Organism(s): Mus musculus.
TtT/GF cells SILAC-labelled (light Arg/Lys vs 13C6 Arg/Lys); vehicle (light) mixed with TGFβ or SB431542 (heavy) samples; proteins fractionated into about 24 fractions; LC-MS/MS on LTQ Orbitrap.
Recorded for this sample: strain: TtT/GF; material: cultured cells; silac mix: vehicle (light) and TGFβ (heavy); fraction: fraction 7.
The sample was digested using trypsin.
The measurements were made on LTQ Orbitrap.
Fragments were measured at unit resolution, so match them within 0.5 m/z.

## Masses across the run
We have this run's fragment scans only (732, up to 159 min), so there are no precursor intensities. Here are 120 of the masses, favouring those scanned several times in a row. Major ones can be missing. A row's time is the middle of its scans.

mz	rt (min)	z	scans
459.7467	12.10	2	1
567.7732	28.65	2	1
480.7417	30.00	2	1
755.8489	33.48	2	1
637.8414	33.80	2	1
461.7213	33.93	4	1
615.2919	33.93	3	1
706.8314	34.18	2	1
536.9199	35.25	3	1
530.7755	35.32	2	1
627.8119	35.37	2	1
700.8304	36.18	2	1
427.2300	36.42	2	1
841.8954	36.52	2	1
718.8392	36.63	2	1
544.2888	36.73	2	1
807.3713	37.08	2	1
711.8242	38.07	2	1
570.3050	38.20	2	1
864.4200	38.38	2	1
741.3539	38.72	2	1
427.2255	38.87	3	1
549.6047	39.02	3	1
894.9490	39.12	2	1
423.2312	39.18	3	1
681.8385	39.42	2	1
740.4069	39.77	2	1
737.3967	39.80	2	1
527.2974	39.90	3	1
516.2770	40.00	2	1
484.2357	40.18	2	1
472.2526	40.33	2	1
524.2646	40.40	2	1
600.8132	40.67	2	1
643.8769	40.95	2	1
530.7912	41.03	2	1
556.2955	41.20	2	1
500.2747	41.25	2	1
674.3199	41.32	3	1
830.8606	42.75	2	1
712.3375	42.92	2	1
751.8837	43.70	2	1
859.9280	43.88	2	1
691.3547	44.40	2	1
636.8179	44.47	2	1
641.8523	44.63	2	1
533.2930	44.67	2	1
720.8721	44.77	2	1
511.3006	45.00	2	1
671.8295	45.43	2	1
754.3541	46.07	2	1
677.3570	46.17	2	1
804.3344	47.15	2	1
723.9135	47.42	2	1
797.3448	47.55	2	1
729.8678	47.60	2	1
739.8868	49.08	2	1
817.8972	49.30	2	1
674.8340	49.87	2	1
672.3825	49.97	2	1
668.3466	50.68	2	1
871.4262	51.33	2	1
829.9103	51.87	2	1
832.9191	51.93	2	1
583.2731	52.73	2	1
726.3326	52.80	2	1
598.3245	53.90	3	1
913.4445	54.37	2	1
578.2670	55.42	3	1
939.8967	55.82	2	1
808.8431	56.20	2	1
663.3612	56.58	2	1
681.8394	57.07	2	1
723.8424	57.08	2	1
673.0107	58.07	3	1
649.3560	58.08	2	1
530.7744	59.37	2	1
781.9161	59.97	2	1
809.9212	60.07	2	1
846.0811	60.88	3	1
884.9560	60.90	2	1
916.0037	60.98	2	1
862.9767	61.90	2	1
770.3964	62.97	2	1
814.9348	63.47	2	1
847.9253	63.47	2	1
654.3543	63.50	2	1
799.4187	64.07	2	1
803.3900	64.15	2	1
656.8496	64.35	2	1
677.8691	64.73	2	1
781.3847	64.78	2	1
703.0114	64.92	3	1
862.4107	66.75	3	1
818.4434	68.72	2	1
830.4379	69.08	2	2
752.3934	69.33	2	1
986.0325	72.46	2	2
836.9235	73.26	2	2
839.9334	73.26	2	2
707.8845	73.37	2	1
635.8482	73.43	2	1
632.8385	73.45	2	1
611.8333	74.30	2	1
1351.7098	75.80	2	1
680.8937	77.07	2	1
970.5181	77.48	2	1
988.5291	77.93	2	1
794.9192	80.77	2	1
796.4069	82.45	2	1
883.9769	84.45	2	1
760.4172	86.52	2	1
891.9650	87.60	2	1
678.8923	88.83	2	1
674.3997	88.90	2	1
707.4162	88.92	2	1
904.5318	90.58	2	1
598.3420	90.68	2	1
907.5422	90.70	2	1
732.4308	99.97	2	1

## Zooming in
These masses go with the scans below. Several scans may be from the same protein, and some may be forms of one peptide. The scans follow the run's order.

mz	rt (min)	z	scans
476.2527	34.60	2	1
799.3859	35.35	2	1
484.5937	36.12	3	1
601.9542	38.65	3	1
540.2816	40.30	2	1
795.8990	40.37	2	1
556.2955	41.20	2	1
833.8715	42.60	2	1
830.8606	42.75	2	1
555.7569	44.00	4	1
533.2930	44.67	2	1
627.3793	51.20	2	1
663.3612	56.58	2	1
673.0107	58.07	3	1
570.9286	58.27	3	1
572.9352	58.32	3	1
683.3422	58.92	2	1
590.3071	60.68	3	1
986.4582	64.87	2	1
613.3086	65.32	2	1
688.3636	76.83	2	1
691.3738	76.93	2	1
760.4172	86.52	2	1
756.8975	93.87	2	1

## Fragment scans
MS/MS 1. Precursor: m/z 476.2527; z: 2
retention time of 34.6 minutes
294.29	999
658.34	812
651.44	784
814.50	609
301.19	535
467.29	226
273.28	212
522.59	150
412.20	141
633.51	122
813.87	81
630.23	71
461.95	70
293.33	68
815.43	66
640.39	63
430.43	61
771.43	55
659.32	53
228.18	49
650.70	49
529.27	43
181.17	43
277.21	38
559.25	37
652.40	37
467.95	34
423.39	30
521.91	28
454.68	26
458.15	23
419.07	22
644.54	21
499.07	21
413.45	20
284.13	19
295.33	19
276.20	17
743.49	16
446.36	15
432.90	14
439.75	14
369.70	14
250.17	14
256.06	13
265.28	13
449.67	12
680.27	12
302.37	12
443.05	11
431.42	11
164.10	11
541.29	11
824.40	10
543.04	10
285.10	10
Fragment assignments:
m/z 181.17: y1
m/z 294.29: y2
m/z 423.39: y3
m/z 522.59: y4
m/z 651.44: y5
m/z 814.50: y6
m/z 301.19: b2
m/z 529.27: b4
m/z 658.34: b5
m/z 771.43: b6
m/z 277.21: y2-NH3
m/z 633.51: y5-H2O
m/z 412.20: b3-H2O
m/z 640.39: b5-H2O
m/z 273.28: a2
m/z 467.29: precursor-H2O^2
m/z 652.40: y5 13C
m/z 659.32: b5 13C
m/z 815.43: y6 13C
Sequence: HYEVEIR[Label:13C(6)] - 99%
Source protein: Very-long-chain enoyl-CoA reductase (Tecr, Q9CY27)

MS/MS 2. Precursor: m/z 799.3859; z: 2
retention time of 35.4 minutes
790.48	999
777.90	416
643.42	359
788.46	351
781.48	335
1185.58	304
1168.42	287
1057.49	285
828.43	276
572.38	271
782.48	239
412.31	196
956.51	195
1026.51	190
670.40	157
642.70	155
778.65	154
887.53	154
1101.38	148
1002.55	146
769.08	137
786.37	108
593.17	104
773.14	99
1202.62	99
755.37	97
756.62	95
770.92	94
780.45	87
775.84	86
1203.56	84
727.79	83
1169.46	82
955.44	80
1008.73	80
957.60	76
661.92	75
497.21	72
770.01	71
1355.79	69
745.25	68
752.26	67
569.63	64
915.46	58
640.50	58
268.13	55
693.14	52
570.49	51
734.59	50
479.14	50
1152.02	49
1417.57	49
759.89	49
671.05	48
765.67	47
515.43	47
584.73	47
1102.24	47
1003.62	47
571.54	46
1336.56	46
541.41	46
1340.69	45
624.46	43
Fragment assignments:
m/z 268.13: y2
m/z 515.43: y4
m/z 572.38: y5
m/z 643.42: y6
m/z 828.43: y8
m/z 956.51: y9
m/z 1057.49: y10
m/z 1185.58: y12
m/z 541.41: b6
m/z 955.44: b10
m/z 1026.51: b11
m/z 1417.57: b15
m/z 497.21: y4-H2O
m/z 624.46: b7-H2O
m/z 1008.73: b11-H2O
m/z 642.70: b7 or y13^2
m/z 790.48: precursor-H2O^2
m/z 957.60: y9 13C
Sequence: VDVVGATQGQAGSC[Carbamidomethyl]SR[Label:13C(6)] - 99%
Source protein: Eukaryotic translation initiation factor 4B (Eif4b, Q8BGD9)

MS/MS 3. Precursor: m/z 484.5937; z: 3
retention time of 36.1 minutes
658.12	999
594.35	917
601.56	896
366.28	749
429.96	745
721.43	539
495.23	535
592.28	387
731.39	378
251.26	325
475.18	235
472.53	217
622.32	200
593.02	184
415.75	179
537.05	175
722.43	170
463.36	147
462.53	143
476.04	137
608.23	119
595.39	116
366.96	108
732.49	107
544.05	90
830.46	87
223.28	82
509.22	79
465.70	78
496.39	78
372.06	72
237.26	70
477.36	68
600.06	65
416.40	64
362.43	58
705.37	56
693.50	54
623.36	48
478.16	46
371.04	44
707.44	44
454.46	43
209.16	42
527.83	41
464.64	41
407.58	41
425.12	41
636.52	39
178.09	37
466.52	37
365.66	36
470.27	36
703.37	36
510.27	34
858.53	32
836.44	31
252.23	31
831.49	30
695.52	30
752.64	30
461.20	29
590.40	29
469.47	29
Fragment assignments:
m/z 366.28: y3
m/z 495.23: y4
m/z 594.35: y5
m/z 731.39: y6
m/z 830.46: y7
m/z 415.75: y7^2
m/z 472.53: y8^2
m/z 537.05: y9^2
m/z 601.56: y10^2
m/z 658.12: y11^2
m/z 251.26: b2
m/z 509.22: b4
m/z 622.32: b5
m/z 721.43: b6
m/z 858.53: b7
m/z 429.96: b7^2
m/z 544.05: b9^2
m/z 608.23: b10^2
m/z 636.52: b11^2
m/z 477.36: y4-H2O
m/z 463.36: y8-H2O^2
m/z 703.37: b6-H2O
m/z 496.39: y4 13C
m/z 510.27: b4 13C
m/z 595.39: y5 13C
m/z 623.36: b5 13C
m/z 722.43: b6 13C
m/z 732.49: y6 13C
m/z 831.49: y7 13C
Sequence: HLEEIVHVEQGR[Label:13C(6)] - 99%
Source protein: AMP deaminase 2 (Ampd2, Q9DBT5)

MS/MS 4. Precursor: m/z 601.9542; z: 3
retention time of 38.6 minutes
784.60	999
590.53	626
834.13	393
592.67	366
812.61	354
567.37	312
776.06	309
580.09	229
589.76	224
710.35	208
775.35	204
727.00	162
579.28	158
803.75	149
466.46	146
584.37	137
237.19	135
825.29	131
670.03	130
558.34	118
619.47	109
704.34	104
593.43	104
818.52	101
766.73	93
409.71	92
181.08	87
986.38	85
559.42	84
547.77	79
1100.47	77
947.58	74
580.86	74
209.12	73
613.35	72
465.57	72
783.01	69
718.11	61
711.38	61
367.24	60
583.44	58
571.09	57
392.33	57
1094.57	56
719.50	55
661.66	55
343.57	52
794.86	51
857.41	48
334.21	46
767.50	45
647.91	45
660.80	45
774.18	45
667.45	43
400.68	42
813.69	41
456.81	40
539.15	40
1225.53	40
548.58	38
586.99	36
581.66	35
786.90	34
Fragment assignments:
m/z 181.08: y1
m/z 367.24: y3
m/z 466.46: y4
m/z 567.37: y5
m/z 704.34: y6
m/z 818.52: y7
m/z 409.71: y7^2
m/z 947.58: y8
m/z 1094.57: y9
m/z 547.77: y9^2
m/z 1225.53: y10
m/z 613.35: y10^2
m/z 727.00: y12^2
m/z 784.60: y13^2
m/z 834.13: y14^2
m/z 237.19: b2
m/z 579.28: b5
m/z 710.35: b6
m/z 857.41: b7
m/z 986.38: b8
m/z 1100.47: b9
m/z 619.47: b10^2
m/z 719.50: b12^2
m/z 812.61: b14^2
m/z 775.35: y13-H2O^2
m/z 334.21: b3-H2O
m/z 209.12: a2
m/z 670.03: y11^2 or b11^2
m/z 803.75: b14-H2O^2 or b14-NH3^2
m/z 825.29: y14-H2O^2 or y14-NH3^2
m/z 711.38: b6 13C
Sequence: HVDNIMFENHTVADR[Label:13C(6)] - 99%
Source protein: Nuclear protein localization protein 4 homolog (Nploc4, P60670)

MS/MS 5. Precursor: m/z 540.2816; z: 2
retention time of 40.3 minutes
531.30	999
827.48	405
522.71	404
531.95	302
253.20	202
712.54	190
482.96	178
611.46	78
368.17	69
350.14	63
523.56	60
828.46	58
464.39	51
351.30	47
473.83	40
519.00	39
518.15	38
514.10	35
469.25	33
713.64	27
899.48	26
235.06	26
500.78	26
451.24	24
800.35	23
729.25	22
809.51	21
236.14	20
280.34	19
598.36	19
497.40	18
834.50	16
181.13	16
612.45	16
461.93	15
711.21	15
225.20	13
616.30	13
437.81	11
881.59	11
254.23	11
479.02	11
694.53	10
Fragment assignments:
m/z 351.30: y3
m/z 464.39: y4
m/z 611.46: y5
m/z 712.54: y6
m/z 827.48: y7
m/z 482.96: y8^2
m/z 253.20: b2
m/z 368.17: b3
m/z 469.25: b4
m/z 616.30: b5
m/z 729.25: b6
m/z 800.35: b7
m/z 899.48: b8
m/z 809.51: y7-H2O
m/z 473.83: y8-H2O^2
m/z 235.06: b2-H2O
m/z 350.14: b3-H2O
m/z 451.24: b4-H2O
m/z 225.20: a2
m/z 531.30: precursor-H2O^2
m/z 612.45: y5 13C
m/z 713.64: y6 13C
m/z 828.46: y7 13C
Sequence: DHDTFLAVR[Label:13C(6)] - 99%
Source protein: Vesicular integral-membrane protein VIP36 (Lman2, Q9DBH5)

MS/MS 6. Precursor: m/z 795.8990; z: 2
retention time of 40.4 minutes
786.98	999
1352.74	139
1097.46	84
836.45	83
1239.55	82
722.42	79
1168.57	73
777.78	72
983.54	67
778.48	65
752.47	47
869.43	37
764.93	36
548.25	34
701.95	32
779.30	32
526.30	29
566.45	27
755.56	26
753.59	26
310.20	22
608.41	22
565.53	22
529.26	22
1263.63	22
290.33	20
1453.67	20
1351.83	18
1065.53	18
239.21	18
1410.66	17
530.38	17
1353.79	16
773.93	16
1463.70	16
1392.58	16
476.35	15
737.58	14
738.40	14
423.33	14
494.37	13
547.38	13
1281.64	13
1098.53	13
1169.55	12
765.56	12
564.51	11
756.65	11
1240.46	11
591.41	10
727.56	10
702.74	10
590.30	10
Fragment assignments:
m/z 310.20: y2
m/z 526.30: y4
m/z 722.42: y6
m/z 836.45: y7
m/z 983.54: y8
m/z 1097.46: y9
m/z 1168.57: y10
m/z 1239.55: y11
m/z 1352.74: y12
m/z 755.56: b7
m/z 869.43: b8
m/z 1065.53: b10
m/z 1281.64: b12
m/z 1410.66: b13
m/z 1263.63: b12-H2O
m/z 786.98: precursor-H2O^2
m/z 756.65: b7 13C
m/z 1098.53: y9 13C
m/z 1169.55: y10 13C
m/z 1240.46: y11 13C
m/z 1353.79: y12 13C
Sequence: HTLAANFNPVSEER[Label:13C(6)] - 99%
Source protein: Cation-dependent mannose-6-phosphate receptor (M6pr, P24668)

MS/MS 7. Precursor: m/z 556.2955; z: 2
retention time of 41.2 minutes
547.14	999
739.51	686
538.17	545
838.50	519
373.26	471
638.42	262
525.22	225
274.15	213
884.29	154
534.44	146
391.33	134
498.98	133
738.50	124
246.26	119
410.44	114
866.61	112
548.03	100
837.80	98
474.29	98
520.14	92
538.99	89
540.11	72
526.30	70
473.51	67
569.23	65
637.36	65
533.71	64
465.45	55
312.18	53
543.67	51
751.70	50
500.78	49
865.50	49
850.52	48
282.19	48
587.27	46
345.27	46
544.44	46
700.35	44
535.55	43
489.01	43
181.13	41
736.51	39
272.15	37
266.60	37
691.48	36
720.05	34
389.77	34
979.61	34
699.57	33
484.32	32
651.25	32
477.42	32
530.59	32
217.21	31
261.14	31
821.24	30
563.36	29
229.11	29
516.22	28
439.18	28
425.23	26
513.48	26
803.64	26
Fragment assignments:
m/z 181.13: y1
m/z 410.44: y3
m/z 525.22: y4
m/z 638.42: y5
m/z 739.51: y6
m/z 838.50: y7
m/z 274.15: b2
m/z 373.26: b3
m/z 474.29: b4
m/z 246.26: a2
m/z 345.27: a3
m/z 547.14: precursor-H2O^2
m/z 526.30: y4 13C
Sequence: C[Carbamidomethyl]LVTLDTQR[Label:13C(6)] - 99%
Source protein: Lactadherin (Mfge8, P21956)

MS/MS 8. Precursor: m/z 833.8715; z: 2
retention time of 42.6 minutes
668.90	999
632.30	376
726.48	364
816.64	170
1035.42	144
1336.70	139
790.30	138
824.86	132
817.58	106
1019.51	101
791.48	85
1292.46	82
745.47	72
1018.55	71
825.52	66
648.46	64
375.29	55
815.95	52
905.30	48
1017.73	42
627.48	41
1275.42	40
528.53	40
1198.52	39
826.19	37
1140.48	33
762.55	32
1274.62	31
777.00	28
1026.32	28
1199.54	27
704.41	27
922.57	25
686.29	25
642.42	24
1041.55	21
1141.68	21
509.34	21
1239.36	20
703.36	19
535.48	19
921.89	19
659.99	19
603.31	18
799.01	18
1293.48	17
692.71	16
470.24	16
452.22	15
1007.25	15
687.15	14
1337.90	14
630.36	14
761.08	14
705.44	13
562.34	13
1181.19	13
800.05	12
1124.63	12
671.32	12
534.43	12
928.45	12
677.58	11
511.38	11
Fragment assignments:
m/z 375.29: y3
m/z 632.30: y5
m/z 745.47: y6
m/z 1019.51: y8
m/z 1336.70: y11
m/z 668.90: y11^2
m/z 726.48: y12^2
m/z 777.00: y13^2
m/z 1035.42: b9
m/z 1292.46: b11
m/z 905.30: b8-NH3
m/z 1018.55: b9-NH3
m/z 1274.62: b11-H2O
m/z 1275.42: b11-NH3
m/z 824.86: precursor-H2O^2
m/z 1293.48: b11 13C
m/z 1337.90: y11 13C
Sequence: NTDPGYNC[Carbamidomethyl]LPC[Carbamidomethyl]PPR[Label:13C(6)] - 99%
Source protein: Thrombospondin-1 (Thbs1, P35441)

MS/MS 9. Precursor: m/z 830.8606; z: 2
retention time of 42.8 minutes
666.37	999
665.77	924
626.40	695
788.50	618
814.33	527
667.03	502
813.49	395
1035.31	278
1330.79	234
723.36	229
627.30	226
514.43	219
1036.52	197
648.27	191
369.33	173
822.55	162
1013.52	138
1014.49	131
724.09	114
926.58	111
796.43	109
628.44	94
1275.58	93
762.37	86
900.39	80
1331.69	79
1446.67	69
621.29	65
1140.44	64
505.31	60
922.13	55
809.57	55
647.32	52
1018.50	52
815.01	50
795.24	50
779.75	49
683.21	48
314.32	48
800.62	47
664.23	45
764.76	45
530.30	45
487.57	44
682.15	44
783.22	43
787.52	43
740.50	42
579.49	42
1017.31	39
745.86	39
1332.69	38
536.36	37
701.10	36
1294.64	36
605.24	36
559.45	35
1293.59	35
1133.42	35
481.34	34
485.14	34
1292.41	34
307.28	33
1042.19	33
Relative to scan 8, the neutral mass is about 6.02 Da lighter. Shared peaks include scan 8's b11. Shifted by that mass, divided by the ion's charge: scan 8's y3 to 369.33, y5 to 626.40, y8 to 1013.52, y11 to 1330.79, y11^2 to 665.77.
Fragment assignments:
m/z 369.33: y3
m/z 626.40: y5
m/z 1013.52: y8
m/z 1330.79: y11
m/z 665.77: y11^2
m/z 723.36: y12^2
m/z 485.14: b5
m/z 648.27: b6
m/z 762.37: b7
m/z 1292.41: b11
m/z 1018.50: b9-NH3
m/z 1275.58: b11-NH3
m/z 627.30: y5 13C
m/z 1331.69: y11 13C
Sequence: NTDPGYNC[Carbamidomethyl]LPC[Carbamidomethyl]PPR - 99%
Source protein: Thrombospondin-1 (Thbs1, P35441)

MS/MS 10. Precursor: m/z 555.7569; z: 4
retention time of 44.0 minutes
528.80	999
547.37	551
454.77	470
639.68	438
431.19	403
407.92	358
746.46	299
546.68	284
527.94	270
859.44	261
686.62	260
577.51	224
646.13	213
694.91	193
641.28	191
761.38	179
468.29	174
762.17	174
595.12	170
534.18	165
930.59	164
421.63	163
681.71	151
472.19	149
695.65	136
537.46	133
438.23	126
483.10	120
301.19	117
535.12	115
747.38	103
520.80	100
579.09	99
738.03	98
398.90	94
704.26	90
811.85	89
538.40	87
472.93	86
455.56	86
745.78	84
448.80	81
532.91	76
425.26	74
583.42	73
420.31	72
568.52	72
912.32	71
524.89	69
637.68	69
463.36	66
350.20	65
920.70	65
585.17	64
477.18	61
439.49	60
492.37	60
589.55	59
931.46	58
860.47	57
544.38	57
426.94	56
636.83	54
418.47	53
Fragment assignments:
m/z 468.29: y4
m/z 583.42: y5
m/z 746.46: y6
m/z 859.44: y7
m/z 930.59: y8
m/z 534.18: y9^2
m/z 639.68: y11^2
m/z 704.26: y12^2
m/z 761.38: y13^2
m/z 811.85: y14^2
m/z 686.62: y17^3
m/z 301.19: b2
m/z 438.23: b3
m/z 350.20: b5^2
m/z 407.92: b6^2
m/z 472.19: b7^2
m/z 520.80: b8^2
m/z 577.51: b9^2
m/z 646.13: b10^2
m/z 431.19: b10^3
m/z 681.71: b11^2
m/z 454.77: b11^3
m/z 738.03: b12^2
m/z 920.70: b15^2
m/z 420.31: b3-H2O
m/z 747.38: y6 13C
m/z 860.47: y7 13C
m/z 931.46: y8 13C
Sequence: YHHC[Carbamidomethyl]TDEPLHAIYDSVEK[Label:13C(6)] - 99%
Source protein: Asparagine synthetase [glutamine-hydrolyzing] (Asns, Q61024)

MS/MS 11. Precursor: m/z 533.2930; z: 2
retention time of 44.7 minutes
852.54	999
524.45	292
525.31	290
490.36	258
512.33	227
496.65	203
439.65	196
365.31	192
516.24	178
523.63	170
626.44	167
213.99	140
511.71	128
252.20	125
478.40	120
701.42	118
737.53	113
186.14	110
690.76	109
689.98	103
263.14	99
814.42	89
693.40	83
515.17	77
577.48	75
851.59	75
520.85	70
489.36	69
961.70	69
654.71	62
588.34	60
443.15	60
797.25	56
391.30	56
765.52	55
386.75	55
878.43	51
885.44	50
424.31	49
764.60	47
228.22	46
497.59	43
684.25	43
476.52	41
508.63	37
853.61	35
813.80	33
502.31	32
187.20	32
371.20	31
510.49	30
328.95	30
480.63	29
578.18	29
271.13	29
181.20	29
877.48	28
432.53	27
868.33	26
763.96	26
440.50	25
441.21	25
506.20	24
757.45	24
Fragment assignments:
m/z 181.20: y1
m/z 252.20: y2
m/z 365.31: y3
m/z 478.40: y4
m/z 577.48: y5
m/z 737.53: y6
m/z 852.54: y7
m/z 489.36: b4
m/z 588.34: b5
m/z 701.42: b6
m/z 814.42: b7
m/z 885.44: b8
m/z 684.25: b6-NH3
m/z 186.14: a2
m/z 524.45: precursor-H2O^2
m/z 853.61: y7 13C
Sequence: NVDC[Carbamidomethyl]VLLAR[Label:13C(6)] - 99%
Source protein: S-methyl-5'-thioadenosine phosphorylase (Mtap, Q9CQ65)

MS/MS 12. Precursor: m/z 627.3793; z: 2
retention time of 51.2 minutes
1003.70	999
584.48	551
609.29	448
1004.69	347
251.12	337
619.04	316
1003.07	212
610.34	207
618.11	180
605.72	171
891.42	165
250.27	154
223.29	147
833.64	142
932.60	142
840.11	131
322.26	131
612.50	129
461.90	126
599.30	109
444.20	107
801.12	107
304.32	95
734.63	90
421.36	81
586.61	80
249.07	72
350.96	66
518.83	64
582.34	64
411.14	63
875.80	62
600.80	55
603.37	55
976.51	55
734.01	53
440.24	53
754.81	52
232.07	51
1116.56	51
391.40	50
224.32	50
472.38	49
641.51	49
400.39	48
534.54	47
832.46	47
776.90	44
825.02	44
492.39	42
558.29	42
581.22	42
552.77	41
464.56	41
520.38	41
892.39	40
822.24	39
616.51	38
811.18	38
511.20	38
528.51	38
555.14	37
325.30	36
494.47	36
Fragment assignments:
m/z 250.27: y2
m/z 492.39: y4
m/z 734.63: y6
m/z 833.64: y7
m/z 932.60: y8
m/z 1003.70: y9
m/z 251.12: b2
m/z 322.26: b3
m/z 421.36: b4
m/z 520.38: b5
m/z 603.37: y5-H2O
m/z 304.32: b3-H2O
m/z 223.29: a2
Sequence: HIAVVLEEIPK[Label:13C(6)] - 99%
Source protein: Syntaxin-binding protein 3 (Stxbp3, Q60770)

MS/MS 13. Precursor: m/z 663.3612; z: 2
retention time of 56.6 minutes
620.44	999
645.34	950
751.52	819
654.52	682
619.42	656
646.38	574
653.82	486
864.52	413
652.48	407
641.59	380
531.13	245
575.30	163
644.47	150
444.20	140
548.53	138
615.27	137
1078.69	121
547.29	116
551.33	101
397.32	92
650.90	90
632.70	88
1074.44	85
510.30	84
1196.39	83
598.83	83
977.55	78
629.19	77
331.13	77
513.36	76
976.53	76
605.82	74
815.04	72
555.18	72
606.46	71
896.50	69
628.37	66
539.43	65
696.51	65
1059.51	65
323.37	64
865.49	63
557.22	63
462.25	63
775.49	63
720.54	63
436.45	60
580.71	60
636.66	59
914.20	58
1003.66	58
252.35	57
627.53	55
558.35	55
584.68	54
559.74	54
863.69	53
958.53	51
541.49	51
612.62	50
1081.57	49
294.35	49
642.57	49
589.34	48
Fragment assignments:
m/z 323.37: y3
m/z 436.45: y4
m/z 551.33: y5
m/z 652.48: y6
m/z 751.52: y7
m/z 864.52: y8
m/z 977.55: y9
m/z 1078.69: y10
m/z 462.25: b4
m/z 575.30: b5
m/z 775.49: b7
m/z 1003.66: b9
m/z 1074.44: b10
m/z 331.13: b3-H2O
m/z 444.20: b4-H2O
m/z 557.22: b5-H2O
m/z 547.29: a5
m/z 654.52: precursor-H2O^2
m/z 865.49: y8 13C
Sequence: C[Carbamidomethyl]STLIVTDLAAR[Label:13C(6)] - 99%
Source protein: ATP-dependent RNA helicase DDX54 (Ddx54, Q8K4L0)

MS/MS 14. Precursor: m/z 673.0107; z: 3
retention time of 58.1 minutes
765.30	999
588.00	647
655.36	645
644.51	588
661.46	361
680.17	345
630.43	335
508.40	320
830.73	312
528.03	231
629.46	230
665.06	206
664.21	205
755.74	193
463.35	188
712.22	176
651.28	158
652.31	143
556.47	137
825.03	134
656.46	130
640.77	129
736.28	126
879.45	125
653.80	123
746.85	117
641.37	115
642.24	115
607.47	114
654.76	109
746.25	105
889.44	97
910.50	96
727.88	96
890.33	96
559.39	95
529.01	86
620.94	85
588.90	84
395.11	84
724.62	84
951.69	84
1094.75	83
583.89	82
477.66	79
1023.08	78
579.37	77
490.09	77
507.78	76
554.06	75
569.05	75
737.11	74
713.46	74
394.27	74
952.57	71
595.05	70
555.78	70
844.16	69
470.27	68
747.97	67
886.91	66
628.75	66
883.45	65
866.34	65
Fragment assignments:
m/z 508.40: y4
m/z 879.45: y8
m/z 559.39: y10^2
m/z 588.00: y11^2
m/z 644.51: y12^2
m/z 680.17: y13^2
m/z 736.28: y14^2
m/z 765.30: y15^2
m/z 830.73: y16^2
m/z 554.06: y16^3
m/z 886.91: y17^2
m/z 630.43: y18^3
m/z 883.45: b17^2
m/z 641.37: b6-H2O
Sequence: EDLMGLAIGTHGSNIQQAR[Label:13C(6)] - 99%
Source protein: RNA-binding protein FXR1 (Fxr1, Q61584)

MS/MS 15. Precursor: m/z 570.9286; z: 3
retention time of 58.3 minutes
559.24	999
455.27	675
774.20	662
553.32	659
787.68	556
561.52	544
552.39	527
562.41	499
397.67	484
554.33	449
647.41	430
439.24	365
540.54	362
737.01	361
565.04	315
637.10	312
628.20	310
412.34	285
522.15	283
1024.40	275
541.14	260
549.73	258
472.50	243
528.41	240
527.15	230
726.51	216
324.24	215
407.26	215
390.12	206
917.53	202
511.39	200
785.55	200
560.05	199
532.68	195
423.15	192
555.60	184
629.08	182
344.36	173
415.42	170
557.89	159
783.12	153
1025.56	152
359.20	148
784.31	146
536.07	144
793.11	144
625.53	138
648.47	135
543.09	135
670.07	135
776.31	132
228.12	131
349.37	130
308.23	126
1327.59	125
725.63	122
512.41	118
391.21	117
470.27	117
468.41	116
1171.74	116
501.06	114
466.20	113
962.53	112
Fragment assignments:
m/z 439.24: y3
m/z 647.41: y5
m/z 324.24: y5^2
m/z 397.67: y6^2
m/z 455.27: y7^2
m/z 1024.40: y8
m/z 1171.74: y9
m/z 737.01: y12^2
m/z 787.68: y13^2
m/z 540.54: b5
m/z 344.36: b6^2
m/z 917.53: b8
m/z 532.68: b9^2
m/z 637.10: b11^2
m/z 783.12: b13^2
m/z 559.24: b10-H2O^2 or y4-NH3
m/z 565.04: precursor-H2O^3
m/z 648.47: y5 13C
m/z 1025.56: y8 13C
Sequence: HTTSIFDDFAHYEK - 99%
Source protein: YTH domain-containing family protein 3 (Ythdf3, Q8BYK6)

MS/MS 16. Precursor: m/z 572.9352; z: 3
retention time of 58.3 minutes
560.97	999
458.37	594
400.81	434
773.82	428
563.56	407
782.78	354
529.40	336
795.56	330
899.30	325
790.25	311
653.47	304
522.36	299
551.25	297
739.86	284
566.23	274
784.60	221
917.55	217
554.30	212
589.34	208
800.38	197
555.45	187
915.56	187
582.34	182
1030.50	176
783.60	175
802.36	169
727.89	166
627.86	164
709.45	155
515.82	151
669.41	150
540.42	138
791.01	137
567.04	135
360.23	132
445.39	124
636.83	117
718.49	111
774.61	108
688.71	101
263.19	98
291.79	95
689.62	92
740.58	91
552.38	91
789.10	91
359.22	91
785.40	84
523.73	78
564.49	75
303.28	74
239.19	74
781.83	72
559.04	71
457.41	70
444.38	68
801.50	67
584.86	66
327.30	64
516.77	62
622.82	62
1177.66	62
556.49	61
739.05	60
Against scan 15, this peptide measures about 6.02 Da heavier. Recurring here: that scan's b5, b8 and b13^2. Moved by the same mass, divided by the ion's charge: that scan's y3 to 445.39, y5 to 653.47, y5^2 to 327.30, y6^2 to 400.81, y7^2 to 458.37.
Fragment assignments:
m/z 445.39: y3
m/z 582.34: y4
m/z 291.79: y4^2
m/z 653.47: y5
m/z 327.30: y5^2
m/z 800.38: y6
m/z 400.81: y6^2
m/z 915.56: y7
m/z 458.37: y7^2
m/z 1030.50: y8
m/z 515.82: y8^2
m/z 1177.66: y9
m/z 589.34: y9^2
m/z 739.86: y12^2
m/z 790.25: y13^2
m/z 239.19: b2
m/z 540.42: b5
m/z 802.36: b7
m/z 917.55: b8
m/z 718.49: b12^2
m/z 782.78: b13^2
m/z 669.41: b6-H2O
m/z 523.73: b9-H2O^2
m/z 627.86: b11-H2O^2
m/z 709.45: b12-H2O^2
m/z 773.82: b13-H2O^2
m/z 522.36: b5-H2O or b13^3
m/z 801.50: y6 13C
Sequence: HTTSIFDDFAHYEK[Label:13C(6)] - 99%
Source protein: YTH domain-containing family protein 3 (Ythdf3, Q8BYK6)

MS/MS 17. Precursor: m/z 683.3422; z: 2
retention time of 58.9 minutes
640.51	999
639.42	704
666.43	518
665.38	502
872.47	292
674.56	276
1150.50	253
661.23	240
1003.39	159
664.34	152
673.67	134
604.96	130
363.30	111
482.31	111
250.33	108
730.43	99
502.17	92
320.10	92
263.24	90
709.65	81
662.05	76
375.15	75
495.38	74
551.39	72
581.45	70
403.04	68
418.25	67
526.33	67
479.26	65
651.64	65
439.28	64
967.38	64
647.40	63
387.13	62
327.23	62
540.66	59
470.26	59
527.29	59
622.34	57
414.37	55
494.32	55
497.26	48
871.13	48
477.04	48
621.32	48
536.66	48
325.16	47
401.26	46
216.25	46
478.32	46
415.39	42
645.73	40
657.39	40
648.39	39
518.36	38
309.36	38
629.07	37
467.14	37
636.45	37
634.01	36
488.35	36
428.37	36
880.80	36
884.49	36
Fragment assignments:
m/z 482.31: y4
m/z 581.45: y5
m/z 709.65: y6
m/z 872.47: y7
m/z 1003.39: y8
m/z 502.17: y8^2
m/z 1150.50: y9
m/z 216.25: b2
m/z 363.30: b3
m/z 494.32: b4
m/z 657.39: b5
m/z 884.49: b7
m/z 639.42: b5-H2O
m/z 674.56: precursor-H2O^2
Sequence: TNFMYQVDTLK[Label:13C(6)] - 99%
Source protein: Leucine-rich repeat flightless-interacting protein 1 (Lrrfip1, Q3UZ39)

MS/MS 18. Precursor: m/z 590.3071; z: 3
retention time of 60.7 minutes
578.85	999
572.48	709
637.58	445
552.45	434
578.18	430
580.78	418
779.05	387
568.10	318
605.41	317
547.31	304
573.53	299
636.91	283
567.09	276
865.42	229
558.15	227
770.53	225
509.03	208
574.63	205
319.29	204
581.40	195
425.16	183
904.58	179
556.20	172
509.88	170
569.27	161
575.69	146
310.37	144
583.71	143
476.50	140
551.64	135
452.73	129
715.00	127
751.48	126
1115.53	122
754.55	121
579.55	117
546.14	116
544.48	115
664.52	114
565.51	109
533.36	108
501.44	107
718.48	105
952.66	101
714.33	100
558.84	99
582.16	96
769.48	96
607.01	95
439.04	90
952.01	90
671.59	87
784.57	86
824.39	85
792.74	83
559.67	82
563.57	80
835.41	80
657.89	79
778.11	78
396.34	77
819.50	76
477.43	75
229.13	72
Fragment assignments:
m/z 425.16: y3
m/z 637.58: y5
m/z 319.29: y5^2
m/z 751.48: y6
m/z 865.42: y7
m/z 715.00: y12^2
m/z 552.45: y14^3
m/z 396.34: b7^2
m/z 904.58: b8
m/z 452.73: b8^2
m/z 567.09: b10^2
Sequence: NPEISHLLNNPDIMR[Label:13C(6)] - 99%
Source protein: Ubiquilin-2 (Ubqln2, Q9QZM0)

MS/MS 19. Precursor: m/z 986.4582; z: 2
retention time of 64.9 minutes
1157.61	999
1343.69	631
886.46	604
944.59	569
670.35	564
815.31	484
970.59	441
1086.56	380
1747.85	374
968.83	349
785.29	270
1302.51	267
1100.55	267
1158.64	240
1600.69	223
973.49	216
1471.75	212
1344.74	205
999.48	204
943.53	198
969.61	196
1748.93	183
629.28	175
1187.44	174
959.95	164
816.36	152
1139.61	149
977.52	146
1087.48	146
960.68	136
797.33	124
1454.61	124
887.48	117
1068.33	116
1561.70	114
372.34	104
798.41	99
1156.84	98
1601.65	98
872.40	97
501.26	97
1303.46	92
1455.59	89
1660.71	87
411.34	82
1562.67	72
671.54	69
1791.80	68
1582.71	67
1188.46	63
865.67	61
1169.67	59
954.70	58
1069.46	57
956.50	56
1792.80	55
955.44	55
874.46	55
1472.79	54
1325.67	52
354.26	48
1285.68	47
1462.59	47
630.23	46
Fragment assignments:
m/z 411.34: y3
m/z 670.35: y5
m/z 785.29: y6
m/z 886.46: y7
m/z 999.48: y8
m/z 1100.55: y9
m/z 1157.61: y10
m/z 1343.69: y11
m/z 1471.75: y12
m/z 1600.69: y13
m/z 1747.85: y14
m/z 874.46: y14^2
m/z 372.34: b3
m/z 501.26: b4
m/z 629.28: b5
m/z 815.31: b6
m/z 872.40: b7
m/z 973.49: b8
m/z 1086.56: b9
m/z 1187.44: b10
m/z 1302.51: b11
m/z 1462.59: b12
m/z 1561.70: b13
m/z 1660.71: b14
m/z 1791.80: b15
m/z 1139.61: y10-H2O
m/z 1325.67: y11-H2O
m/z 1454.61: y12-NH3
m/z 1582.71: y13-H2O
m/z 354.26: b3-H2O
m/z 797.33: b6-H2O
m/z 955.44: b8-H2O
m/z 956.50: b8-NH3
m/z 1169.67: b10-H2O
m/z 1285.68: b11-NH3
m/z 977.52: precursor-H2O^2
m/z 630.23: b5 13C
m/z 671.54: y5 13C
m/z 816.36: b6 13C
m/z 887.48: y7 13C
m/z 1087.48: b9 13C
m/z 1158.64: y10 13C
m/z 1188.46: b10 13C
m/z 1303.46: b11 13C
m/z 1344.74: y11 13C
m/z 1455.59: y12-NH3 13C
m/z 1472.79: y12 13C
m/z 1562.67: b13 13C
m/z 1601.65: y13 13C
m/z 1748.93: y14 13C
m/z 1792.80: b15 13C
Sequence: SHFEQWGTLTDC[Carbamidomethyl]VVMR[Label:13C(6)] - 99%
Source protein: Heterogeneous nuclear ribonucleoprotein A1 (Hnrnpa1, P49312)

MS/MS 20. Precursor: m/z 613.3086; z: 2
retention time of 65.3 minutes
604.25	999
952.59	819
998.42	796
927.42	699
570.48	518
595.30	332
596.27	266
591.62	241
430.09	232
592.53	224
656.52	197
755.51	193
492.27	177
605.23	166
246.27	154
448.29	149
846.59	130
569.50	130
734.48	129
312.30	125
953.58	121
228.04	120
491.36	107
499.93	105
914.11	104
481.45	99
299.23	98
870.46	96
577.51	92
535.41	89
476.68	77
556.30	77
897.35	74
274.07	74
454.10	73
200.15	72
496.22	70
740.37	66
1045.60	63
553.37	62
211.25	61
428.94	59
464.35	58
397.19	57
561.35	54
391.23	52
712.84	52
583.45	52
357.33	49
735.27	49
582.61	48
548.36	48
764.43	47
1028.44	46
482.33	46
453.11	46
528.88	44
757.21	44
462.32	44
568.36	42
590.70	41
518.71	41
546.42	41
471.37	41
Fragment assignments:
m/z 312.30: y2
m/z 496.22: y4
m/z 656.52: y5
m/z 755.51: y6
m/z 870.46: y7
m/z 927.42: y8
m/z 464.35: y8^2
m/z 998.42: y9
m/z 499.93: y9^2
m/z 556.30: y10^2
m/z 228.04: b2
m/z 299.23: b3
m/z 471.37: b5
m/z 570.48: b6
m/z 1045.60: b10
m/z 211.25: b2-NH3
m/z 453.11: b5-H2O
m/z 454.10: b5-NH3
m/z 553.37: b6-NH3
m/z 897.35: b9-NH3
m/z 1028.44: b10-NH3
m/z 200.15: a2
m/z 604.25: precursor-H2O^2
Sequence: NLAGDVC[Carbamidomethyl]AIMR[Label:13C(6)] - 99%
Source protein: SWI/SNF complex subunit SMARCC2 (Smarcc2, Q6PDG5)

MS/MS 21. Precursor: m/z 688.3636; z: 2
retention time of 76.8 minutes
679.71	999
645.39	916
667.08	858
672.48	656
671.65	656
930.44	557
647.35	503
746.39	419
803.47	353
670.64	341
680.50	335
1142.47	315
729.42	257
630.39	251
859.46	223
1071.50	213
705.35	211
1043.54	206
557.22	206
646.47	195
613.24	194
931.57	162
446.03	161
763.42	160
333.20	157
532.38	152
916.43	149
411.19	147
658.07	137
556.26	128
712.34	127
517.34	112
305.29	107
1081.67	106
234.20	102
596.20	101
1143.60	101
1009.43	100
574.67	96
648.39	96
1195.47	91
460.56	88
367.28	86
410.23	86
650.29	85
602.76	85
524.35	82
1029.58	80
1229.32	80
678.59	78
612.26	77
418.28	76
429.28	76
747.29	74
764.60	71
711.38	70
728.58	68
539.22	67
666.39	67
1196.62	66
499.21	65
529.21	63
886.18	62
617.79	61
Fragment assignments:
m/z 234.20: y2
m/z 305.29: y3
m/z 532.38: y5
m/z 647.35: y6
m/z 746.39: y7
m/z 859.46: y8
m/z 930.44: y9
m/z 1043.54: y10
m/z 333.20: b3
m/z 446.03: b4
m/z 517.34: b5
m/z 630.39: b6
m/z 729.42: b7
m/z 1071.50: b10
m/z 1142.47: b11
m/z 429.28: b4-NH3
m/z 499.21: b5-H2O
m/z 612.26: b6-H2O
m/z 613.24: b6-NH3
m/z 711.38: b7-H2O
m/z 712.34: b7-NH3
m/z 679.71: precursor-H2O^2
m/z 648.39: y6 13C
m/z 747.29: y7 13C
m/z 931.57: y9 13C
m/z 1143.60: b11 13C
Sequence: NSMIALVDNLASK - 99%
Source protein: Unconventional myosin-Id (Myo1d, Q5SYD0)

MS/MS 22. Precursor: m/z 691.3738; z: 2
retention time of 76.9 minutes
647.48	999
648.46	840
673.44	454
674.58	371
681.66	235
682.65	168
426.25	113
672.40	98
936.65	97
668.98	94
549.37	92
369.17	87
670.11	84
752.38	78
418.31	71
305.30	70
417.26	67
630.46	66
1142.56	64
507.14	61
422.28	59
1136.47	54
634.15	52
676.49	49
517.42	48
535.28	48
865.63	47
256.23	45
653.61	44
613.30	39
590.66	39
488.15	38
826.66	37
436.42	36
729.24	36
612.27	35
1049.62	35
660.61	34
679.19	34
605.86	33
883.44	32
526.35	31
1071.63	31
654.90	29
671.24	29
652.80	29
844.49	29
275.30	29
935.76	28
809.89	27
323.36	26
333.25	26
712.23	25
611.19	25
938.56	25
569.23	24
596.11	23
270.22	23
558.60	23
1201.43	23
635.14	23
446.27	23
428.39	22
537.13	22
Against scan 21, this peptide measures about 6.02 Da heavier. The peaks in common include scan 21's b3, b4, b5, b6, b10 and b11. Moved by the same mass: scan 21's y7 to 752.38, y8 to 865.63, y9 to 936.65, y10 to 1049.62.
Fragment assignments:
m/z 752.38: y7
m/z 865.63: y8
m/z 936.65: y9
m/z 1049.62: y10
m/z 333.25: b3
m/z 446.27: b4
m/z 517.42: b5
m/z 630.46: b6
m/z 844.49: b8
m/z 1071.63: b10
m/z 1142.56: b11
m/z 428.39: b4-H2O
m/z 613.30: b6-NH3
m/z 305.30: a3
m/z 418.31: a4
Sequence: NSMIALVDNLASK[Label:13C(6)] - 90%
Source protein: Unconventional myosin-Id (Myo1d, Q5SYD0)

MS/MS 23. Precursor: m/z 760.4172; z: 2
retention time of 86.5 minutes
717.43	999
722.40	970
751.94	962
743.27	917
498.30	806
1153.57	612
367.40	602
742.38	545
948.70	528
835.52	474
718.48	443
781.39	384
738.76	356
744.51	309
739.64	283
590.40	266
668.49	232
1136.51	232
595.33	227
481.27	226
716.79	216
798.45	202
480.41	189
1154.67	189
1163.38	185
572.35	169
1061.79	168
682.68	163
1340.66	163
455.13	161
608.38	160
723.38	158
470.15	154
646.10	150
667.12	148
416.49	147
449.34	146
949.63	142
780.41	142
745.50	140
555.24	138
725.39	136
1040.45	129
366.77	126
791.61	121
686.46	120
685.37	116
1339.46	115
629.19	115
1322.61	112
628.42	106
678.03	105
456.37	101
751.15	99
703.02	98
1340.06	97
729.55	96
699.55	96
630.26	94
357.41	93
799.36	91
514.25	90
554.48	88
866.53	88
Fragment assignments:
m/z 367.40: y2
m/z 480.41: y3
m/z 608.38: y4
m/z 722.40: y5
m/z 835.52: y6
m/z 948.70: y7
m/z 1061.79: y8
m/z 646.10: y10^2
m/z 703.02: y11^2
m/z 572.35: b5
m/z 685.37: b6
m/z 798.45: b7
m/z 1040.45: b9
m/z 1153.57: b10
m/z 590.40: y4-H2O
m/z 555.24: b5-NH3
m/z 780.41: b7-H2O
m/z 781.39: b7-NH3
m/z 1322.61: b11-NH3
m/z 723.38: y5 13C
m/z 799.36: b7 13C
m/z 949.63: y7 13C
m/z 1154.67: b10 13C
Sequence: DNTQLLINQLWR[Label:13C(6)] - 99%
Source protein: Ribosome biogenesis regulatory protein homolog (Rrs1, Q9CYH6)

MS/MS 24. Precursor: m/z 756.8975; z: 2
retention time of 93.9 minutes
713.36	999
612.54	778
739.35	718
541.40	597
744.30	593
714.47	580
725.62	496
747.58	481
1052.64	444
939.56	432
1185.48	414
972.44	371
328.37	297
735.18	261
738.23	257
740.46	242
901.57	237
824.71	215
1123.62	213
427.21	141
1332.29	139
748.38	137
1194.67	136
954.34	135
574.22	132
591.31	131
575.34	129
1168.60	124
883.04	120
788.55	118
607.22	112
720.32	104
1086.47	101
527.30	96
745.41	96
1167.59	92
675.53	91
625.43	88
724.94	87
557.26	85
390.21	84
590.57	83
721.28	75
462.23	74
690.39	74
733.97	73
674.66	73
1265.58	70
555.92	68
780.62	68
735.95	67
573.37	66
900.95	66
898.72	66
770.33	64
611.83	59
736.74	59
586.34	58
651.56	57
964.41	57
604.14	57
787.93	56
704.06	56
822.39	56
Fragment assignments:
m/z 328.37: y2
m/z 427.21: y3
m/z 541.40: y4
m/z 612.54: y5
m/z 725.62: y6
m/z 824.71: y7
m/z 939.56: y8
m/z 1052.64: y9
m/z 1123.62: y10
m/z 1194.67: y11
m/z 1265.58: y12
m/z 390.21: b4
m/z 574.22: b6
m/z 788.55: b8
m/z 901.57: b9
m/z 972.44: b10
m/z 1086.47: b11
m/z 1185.48: b12
m/z 770.33: b8-H2O
m/z 954.34: b10-H2O
m/z 1167.59: b12-H2O
m/z 1168.60: b12-NH3
m/z 747.58: precursor-H2O^2
Sequence: C[Carbamidomethyl]SAAALDVLANVFR[Label:13C(6)] - 99%
Source protein: Transportin-2 (Tnpo2, Q99LG2)

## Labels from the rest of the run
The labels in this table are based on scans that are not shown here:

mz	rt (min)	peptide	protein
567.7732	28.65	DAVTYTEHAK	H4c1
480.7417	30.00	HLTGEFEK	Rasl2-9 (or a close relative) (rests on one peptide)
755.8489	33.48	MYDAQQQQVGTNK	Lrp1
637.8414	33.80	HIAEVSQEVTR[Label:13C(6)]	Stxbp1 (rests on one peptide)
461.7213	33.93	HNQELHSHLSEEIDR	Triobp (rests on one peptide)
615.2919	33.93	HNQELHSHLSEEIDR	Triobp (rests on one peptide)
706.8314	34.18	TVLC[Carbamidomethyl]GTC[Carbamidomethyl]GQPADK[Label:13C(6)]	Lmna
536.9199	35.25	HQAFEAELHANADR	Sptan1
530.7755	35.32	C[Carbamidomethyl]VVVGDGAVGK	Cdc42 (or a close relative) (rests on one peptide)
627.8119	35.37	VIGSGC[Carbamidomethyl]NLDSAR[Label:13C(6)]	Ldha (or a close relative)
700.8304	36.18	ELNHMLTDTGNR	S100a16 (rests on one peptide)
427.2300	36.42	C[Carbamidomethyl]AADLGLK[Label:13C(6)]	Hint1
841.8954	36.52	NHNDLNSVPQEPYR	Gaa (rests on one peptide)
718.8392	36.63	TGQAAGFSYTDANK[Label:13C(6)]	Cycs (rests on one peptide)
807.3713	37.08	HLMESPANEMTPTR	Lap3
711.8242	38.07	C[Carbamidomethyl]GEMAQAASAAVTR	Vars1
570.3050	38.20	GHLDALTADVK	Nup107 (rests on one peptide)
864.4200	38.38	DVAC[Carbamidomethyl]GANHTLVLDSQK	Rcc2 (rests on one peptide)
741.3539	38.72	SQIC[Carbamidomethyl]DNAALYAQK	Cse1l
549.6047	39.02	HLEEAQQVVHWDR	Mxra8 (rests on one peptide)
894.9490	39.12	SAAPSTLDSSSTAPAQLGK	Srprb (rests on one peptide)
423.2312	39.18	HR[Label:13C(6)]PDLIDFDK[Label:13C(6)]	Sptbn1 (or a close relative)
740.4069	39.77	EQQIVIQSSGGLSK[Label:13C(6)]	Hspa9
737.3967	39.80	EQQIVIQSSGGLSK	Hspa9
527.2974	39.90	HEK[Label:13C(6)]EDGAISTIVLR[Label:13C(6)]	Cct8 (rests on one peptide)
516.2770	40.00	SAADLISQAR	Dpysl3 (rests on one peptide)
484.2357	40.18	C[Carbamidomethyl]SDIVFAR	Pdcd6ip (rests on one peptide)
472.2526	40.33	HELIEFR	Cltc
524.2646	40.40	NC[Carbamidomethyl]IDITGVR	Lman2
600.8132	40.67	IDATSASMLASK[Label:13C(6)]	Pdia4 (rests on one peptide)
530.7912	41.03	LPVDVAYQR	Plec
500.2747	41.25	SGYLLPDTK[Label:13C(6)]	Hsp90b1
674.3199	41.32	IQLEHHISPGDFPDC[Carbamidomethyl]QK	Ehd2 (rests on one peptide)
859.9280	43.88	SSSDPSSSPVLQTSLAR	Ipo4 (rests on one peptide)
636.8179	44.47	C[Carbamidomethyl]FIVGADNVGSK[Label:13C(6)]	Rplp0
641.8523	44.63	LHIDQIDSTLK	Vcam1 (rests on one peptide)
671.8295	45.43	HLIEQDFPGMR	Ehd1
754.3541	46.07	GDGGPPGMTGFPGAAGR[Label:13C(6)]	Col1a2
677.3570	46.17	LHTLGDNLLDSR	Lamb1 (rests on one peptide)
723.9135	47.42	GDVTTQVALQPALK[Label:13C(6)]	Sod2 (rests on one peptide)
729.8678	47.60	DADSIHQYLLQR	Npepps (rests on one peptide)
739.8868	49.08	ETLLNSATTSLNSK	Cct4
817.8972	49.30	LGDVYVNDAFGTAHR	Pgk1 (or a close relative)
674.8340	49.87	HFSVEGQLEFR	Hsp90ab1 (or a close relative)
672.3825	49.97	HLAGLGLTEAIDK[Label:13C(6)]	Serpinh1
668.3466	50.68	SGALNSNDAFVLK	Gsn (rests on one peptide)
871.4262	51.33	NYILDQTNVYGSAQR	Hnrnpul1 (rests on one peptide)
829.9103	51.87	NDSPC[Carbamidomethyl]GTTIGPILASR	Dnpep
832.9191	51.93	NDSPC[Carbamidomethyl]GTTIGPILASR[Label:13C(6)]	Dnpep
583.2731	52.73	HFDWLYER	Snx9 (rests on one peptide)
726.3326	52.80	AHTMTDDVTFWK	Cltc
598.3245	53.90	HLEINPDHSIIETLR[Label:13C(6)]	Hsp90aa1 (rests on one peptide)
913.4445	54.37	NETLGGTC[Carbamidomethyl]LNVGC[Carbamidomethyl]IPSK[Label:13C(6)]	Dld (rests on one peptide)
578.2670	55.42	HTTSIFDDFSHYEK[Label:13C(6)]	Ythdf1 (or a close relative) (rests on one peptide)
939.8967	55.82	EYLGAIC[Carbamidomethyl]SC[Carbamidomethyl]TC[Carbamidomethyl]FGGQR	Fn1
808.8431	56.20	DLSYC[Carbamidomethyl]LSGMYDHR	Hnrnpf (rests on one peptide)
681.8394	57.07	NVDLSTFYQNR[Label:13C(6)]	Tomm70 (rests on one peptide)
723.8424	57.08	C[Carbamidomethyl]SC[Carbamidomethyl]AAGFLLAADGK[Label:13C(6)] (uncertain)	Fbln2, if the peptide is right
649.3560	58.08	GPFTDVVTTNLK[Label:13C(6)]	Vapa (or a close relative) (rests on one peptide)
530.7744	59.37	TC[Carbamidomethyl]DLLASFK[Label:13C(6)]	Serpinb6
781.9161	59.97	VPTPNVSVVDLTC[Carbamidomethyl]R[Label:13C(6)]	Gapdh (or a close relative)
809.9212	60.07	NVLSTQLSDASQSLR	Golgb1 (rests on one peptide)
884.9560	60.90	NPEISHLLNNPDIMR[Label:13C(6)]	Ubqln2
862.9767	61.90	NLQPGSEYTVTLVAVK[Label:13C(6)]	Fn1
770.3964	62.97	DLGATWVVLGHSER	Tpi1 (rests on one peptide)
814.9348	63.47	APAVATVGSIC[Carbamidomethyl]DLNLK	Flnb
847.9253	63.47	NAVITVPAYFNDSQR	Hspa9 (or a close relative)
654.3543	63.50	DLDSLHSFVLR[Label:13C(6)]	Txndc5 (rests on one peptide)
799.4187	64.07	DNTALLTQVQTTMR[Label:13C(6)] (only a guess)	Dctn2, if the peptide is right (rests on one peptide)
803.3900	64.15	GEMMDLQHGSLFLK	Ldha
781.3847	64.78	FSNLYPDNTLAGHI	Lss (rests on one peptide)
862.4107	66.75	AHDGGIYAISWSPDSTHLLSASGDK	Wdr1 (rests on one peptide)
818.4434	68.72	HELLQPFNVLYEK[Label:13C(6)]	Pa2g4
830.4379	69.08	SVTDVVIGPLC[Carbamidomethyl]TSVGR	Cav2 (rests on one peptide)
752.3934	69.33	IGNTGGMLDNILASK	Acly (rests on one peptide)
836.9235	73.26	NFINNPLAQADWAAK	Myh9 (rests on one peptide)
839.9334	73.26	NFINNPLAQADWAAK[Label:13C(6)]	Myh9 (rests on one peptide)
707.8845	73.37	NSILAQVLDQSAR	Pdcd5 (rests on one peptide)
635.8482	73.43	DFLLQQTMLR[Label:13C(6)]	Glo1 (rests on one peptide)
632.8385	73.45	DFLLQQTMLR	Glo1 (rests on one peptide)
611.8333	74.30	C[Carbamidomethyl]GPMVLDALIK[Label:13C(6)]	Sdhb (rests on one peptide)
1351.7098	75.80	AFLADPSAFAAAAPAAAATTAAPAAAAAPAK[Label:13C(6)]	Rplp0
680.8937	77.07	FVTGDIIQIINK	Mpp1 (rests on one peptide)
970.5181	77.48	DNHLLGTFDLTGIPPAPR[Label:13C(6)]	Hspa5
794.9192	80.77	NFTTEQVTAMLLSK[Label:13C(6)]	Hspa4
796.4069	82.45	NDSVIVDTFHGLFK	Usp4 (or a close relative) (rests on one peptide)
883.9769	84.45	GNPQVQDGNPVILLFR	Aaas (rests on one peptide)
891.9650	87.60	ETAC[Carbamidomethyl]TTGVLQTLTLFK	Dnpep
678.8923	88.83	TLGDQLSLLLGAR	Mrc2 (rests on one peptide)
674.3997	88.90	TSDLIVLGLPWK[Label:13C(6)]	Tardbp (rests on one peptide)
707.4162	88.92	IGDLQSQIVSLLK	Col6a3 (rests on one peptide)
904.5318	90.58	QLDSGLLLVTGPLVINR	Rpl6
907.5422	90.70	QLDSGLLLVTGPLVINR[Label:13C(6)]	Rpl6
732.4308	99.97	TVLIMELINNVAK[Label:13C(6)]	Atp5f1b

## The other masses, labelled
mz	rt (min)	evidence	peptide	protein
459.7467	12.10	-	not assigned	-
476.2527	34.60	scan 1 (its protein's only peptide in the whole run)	HYEVEIR[Label:13C(6)]	Tecr (rests on one peptide)
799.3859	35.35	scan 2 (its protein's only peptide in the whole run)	VDVVGATQGQAGSC[Carbamidomethyl]SR[Label:13C(6)]	Eif4b (rests on one peptide)
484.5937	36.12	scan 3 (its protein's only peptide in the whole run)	HLEEIVHVEQGR[Label:13C(6)]	Ampd2 (rests on one peptide)
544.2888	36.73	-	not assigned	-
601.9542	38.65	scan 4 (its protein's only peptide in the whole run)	HVDNIMFENHTVADR[Label:13C(6)]	Nploc4 (rests on one peptide)
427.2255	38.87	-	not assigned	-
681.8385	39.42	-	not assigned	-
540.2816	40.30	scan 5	DHDTFLAVR[Label:13C(6)]	Lman2
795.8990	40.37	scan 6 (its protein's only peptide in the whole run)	HTLAANFNPVSEER[Label:13C(6)]	M6pr (rests on one peptide)
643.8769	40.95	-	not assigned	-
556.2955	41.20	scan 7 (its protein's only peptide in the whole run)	C[Carbamidomethyl]LVTLDTQR[Label:13C(6)]	Mfge8 (rests on one peptide)
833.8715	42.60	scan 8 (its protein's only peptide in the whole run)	NTDPGYNC[Carbamidomethyl]LPC[Carbamidomethyl]PPR[Label:13C(6)]	Thbs1 (rests on one peptide)
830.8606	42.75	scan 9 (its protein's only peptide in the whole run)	NTDPGYNC[Carbamidomethyl]LPC[Carbamidomethyl]PPR	Thbs1 (rests on one peptide)
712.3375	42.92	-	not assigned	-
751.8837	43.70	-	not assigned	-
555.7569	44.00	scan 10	YHHC[Carbamidomethyl]TDEPLHAIYDSVEK[Label:13C(6)]	Asns
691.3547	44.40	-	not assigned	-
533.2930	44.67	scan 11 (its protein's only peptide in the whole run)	NVDC[Carbamidomethyl]VLLAR[Label:13C(6)]	Mtap (rests on one peptide)
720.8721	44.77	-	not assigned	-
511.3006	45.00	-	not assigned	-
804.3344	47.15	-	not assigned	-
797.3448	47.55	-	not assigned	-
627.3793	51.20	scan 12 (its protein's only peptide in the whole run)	HIAVVLEEIPK[Label:13C(6)]	Stxbp3 (rests on one peptide)
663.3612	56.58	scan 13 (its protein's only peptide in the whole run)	C[Carbamidomethyl]STLIVTDLAAR[Label:13C(6)]	Ddx54 (rests on one peptide)
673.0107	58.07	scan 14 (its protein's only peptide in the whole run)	EDLMGLAIGTHGSNIQQAR[Label:13C(6)]	Fxr1 (rests on one peptide)
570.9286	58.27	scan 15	HTTSIFDDFAHYEK	Ythdf3
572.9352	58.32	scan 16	HTTSIFDDFAHYEK[Label:13C(6)]	Ythdf3
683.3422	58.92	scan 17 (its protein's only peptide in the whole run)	TNFMYQVDTLK[Label:13C(6)]	Lrrfip1 (rests on one peptide)
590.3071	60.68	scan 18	NPEISHLLNNPDIMR[Label:13C(6)]	Ubqln2
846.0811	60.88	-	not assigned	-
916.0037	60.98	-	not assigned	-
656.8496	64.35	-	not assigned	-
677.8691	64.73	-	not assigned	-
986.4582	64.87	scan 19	SHFEQWGTLTDC[Carbamidomethyl]VVMR[Label:13C(6)]	Hnrnpa1
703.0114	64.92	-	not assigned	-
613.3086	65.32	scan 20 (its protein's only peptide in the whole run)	NLAGDVC[Carbamidomethyl]AIMR[Label:13C(6)]	Smarcc2 (rests on one peptide)
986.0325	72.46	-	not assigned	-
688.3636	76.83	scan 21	NSMIALVDNLASK	Myo1d
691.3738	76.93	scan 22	NSMIALVDNLASK[Label:13C(6)]	Myo1d
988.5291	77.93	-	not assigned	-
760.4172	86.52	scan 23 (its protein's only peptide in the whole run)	DNTQLLINQLWR[Label:13C(6)]	Rrs1 (rests on one peptide)
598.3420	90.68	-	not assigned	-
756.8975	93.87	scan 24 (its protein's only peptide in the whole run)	C[Carbamidomethyl]SAAALDVLANVFR[Label:13C(6)]	Tnpo2 (rests on one peptide)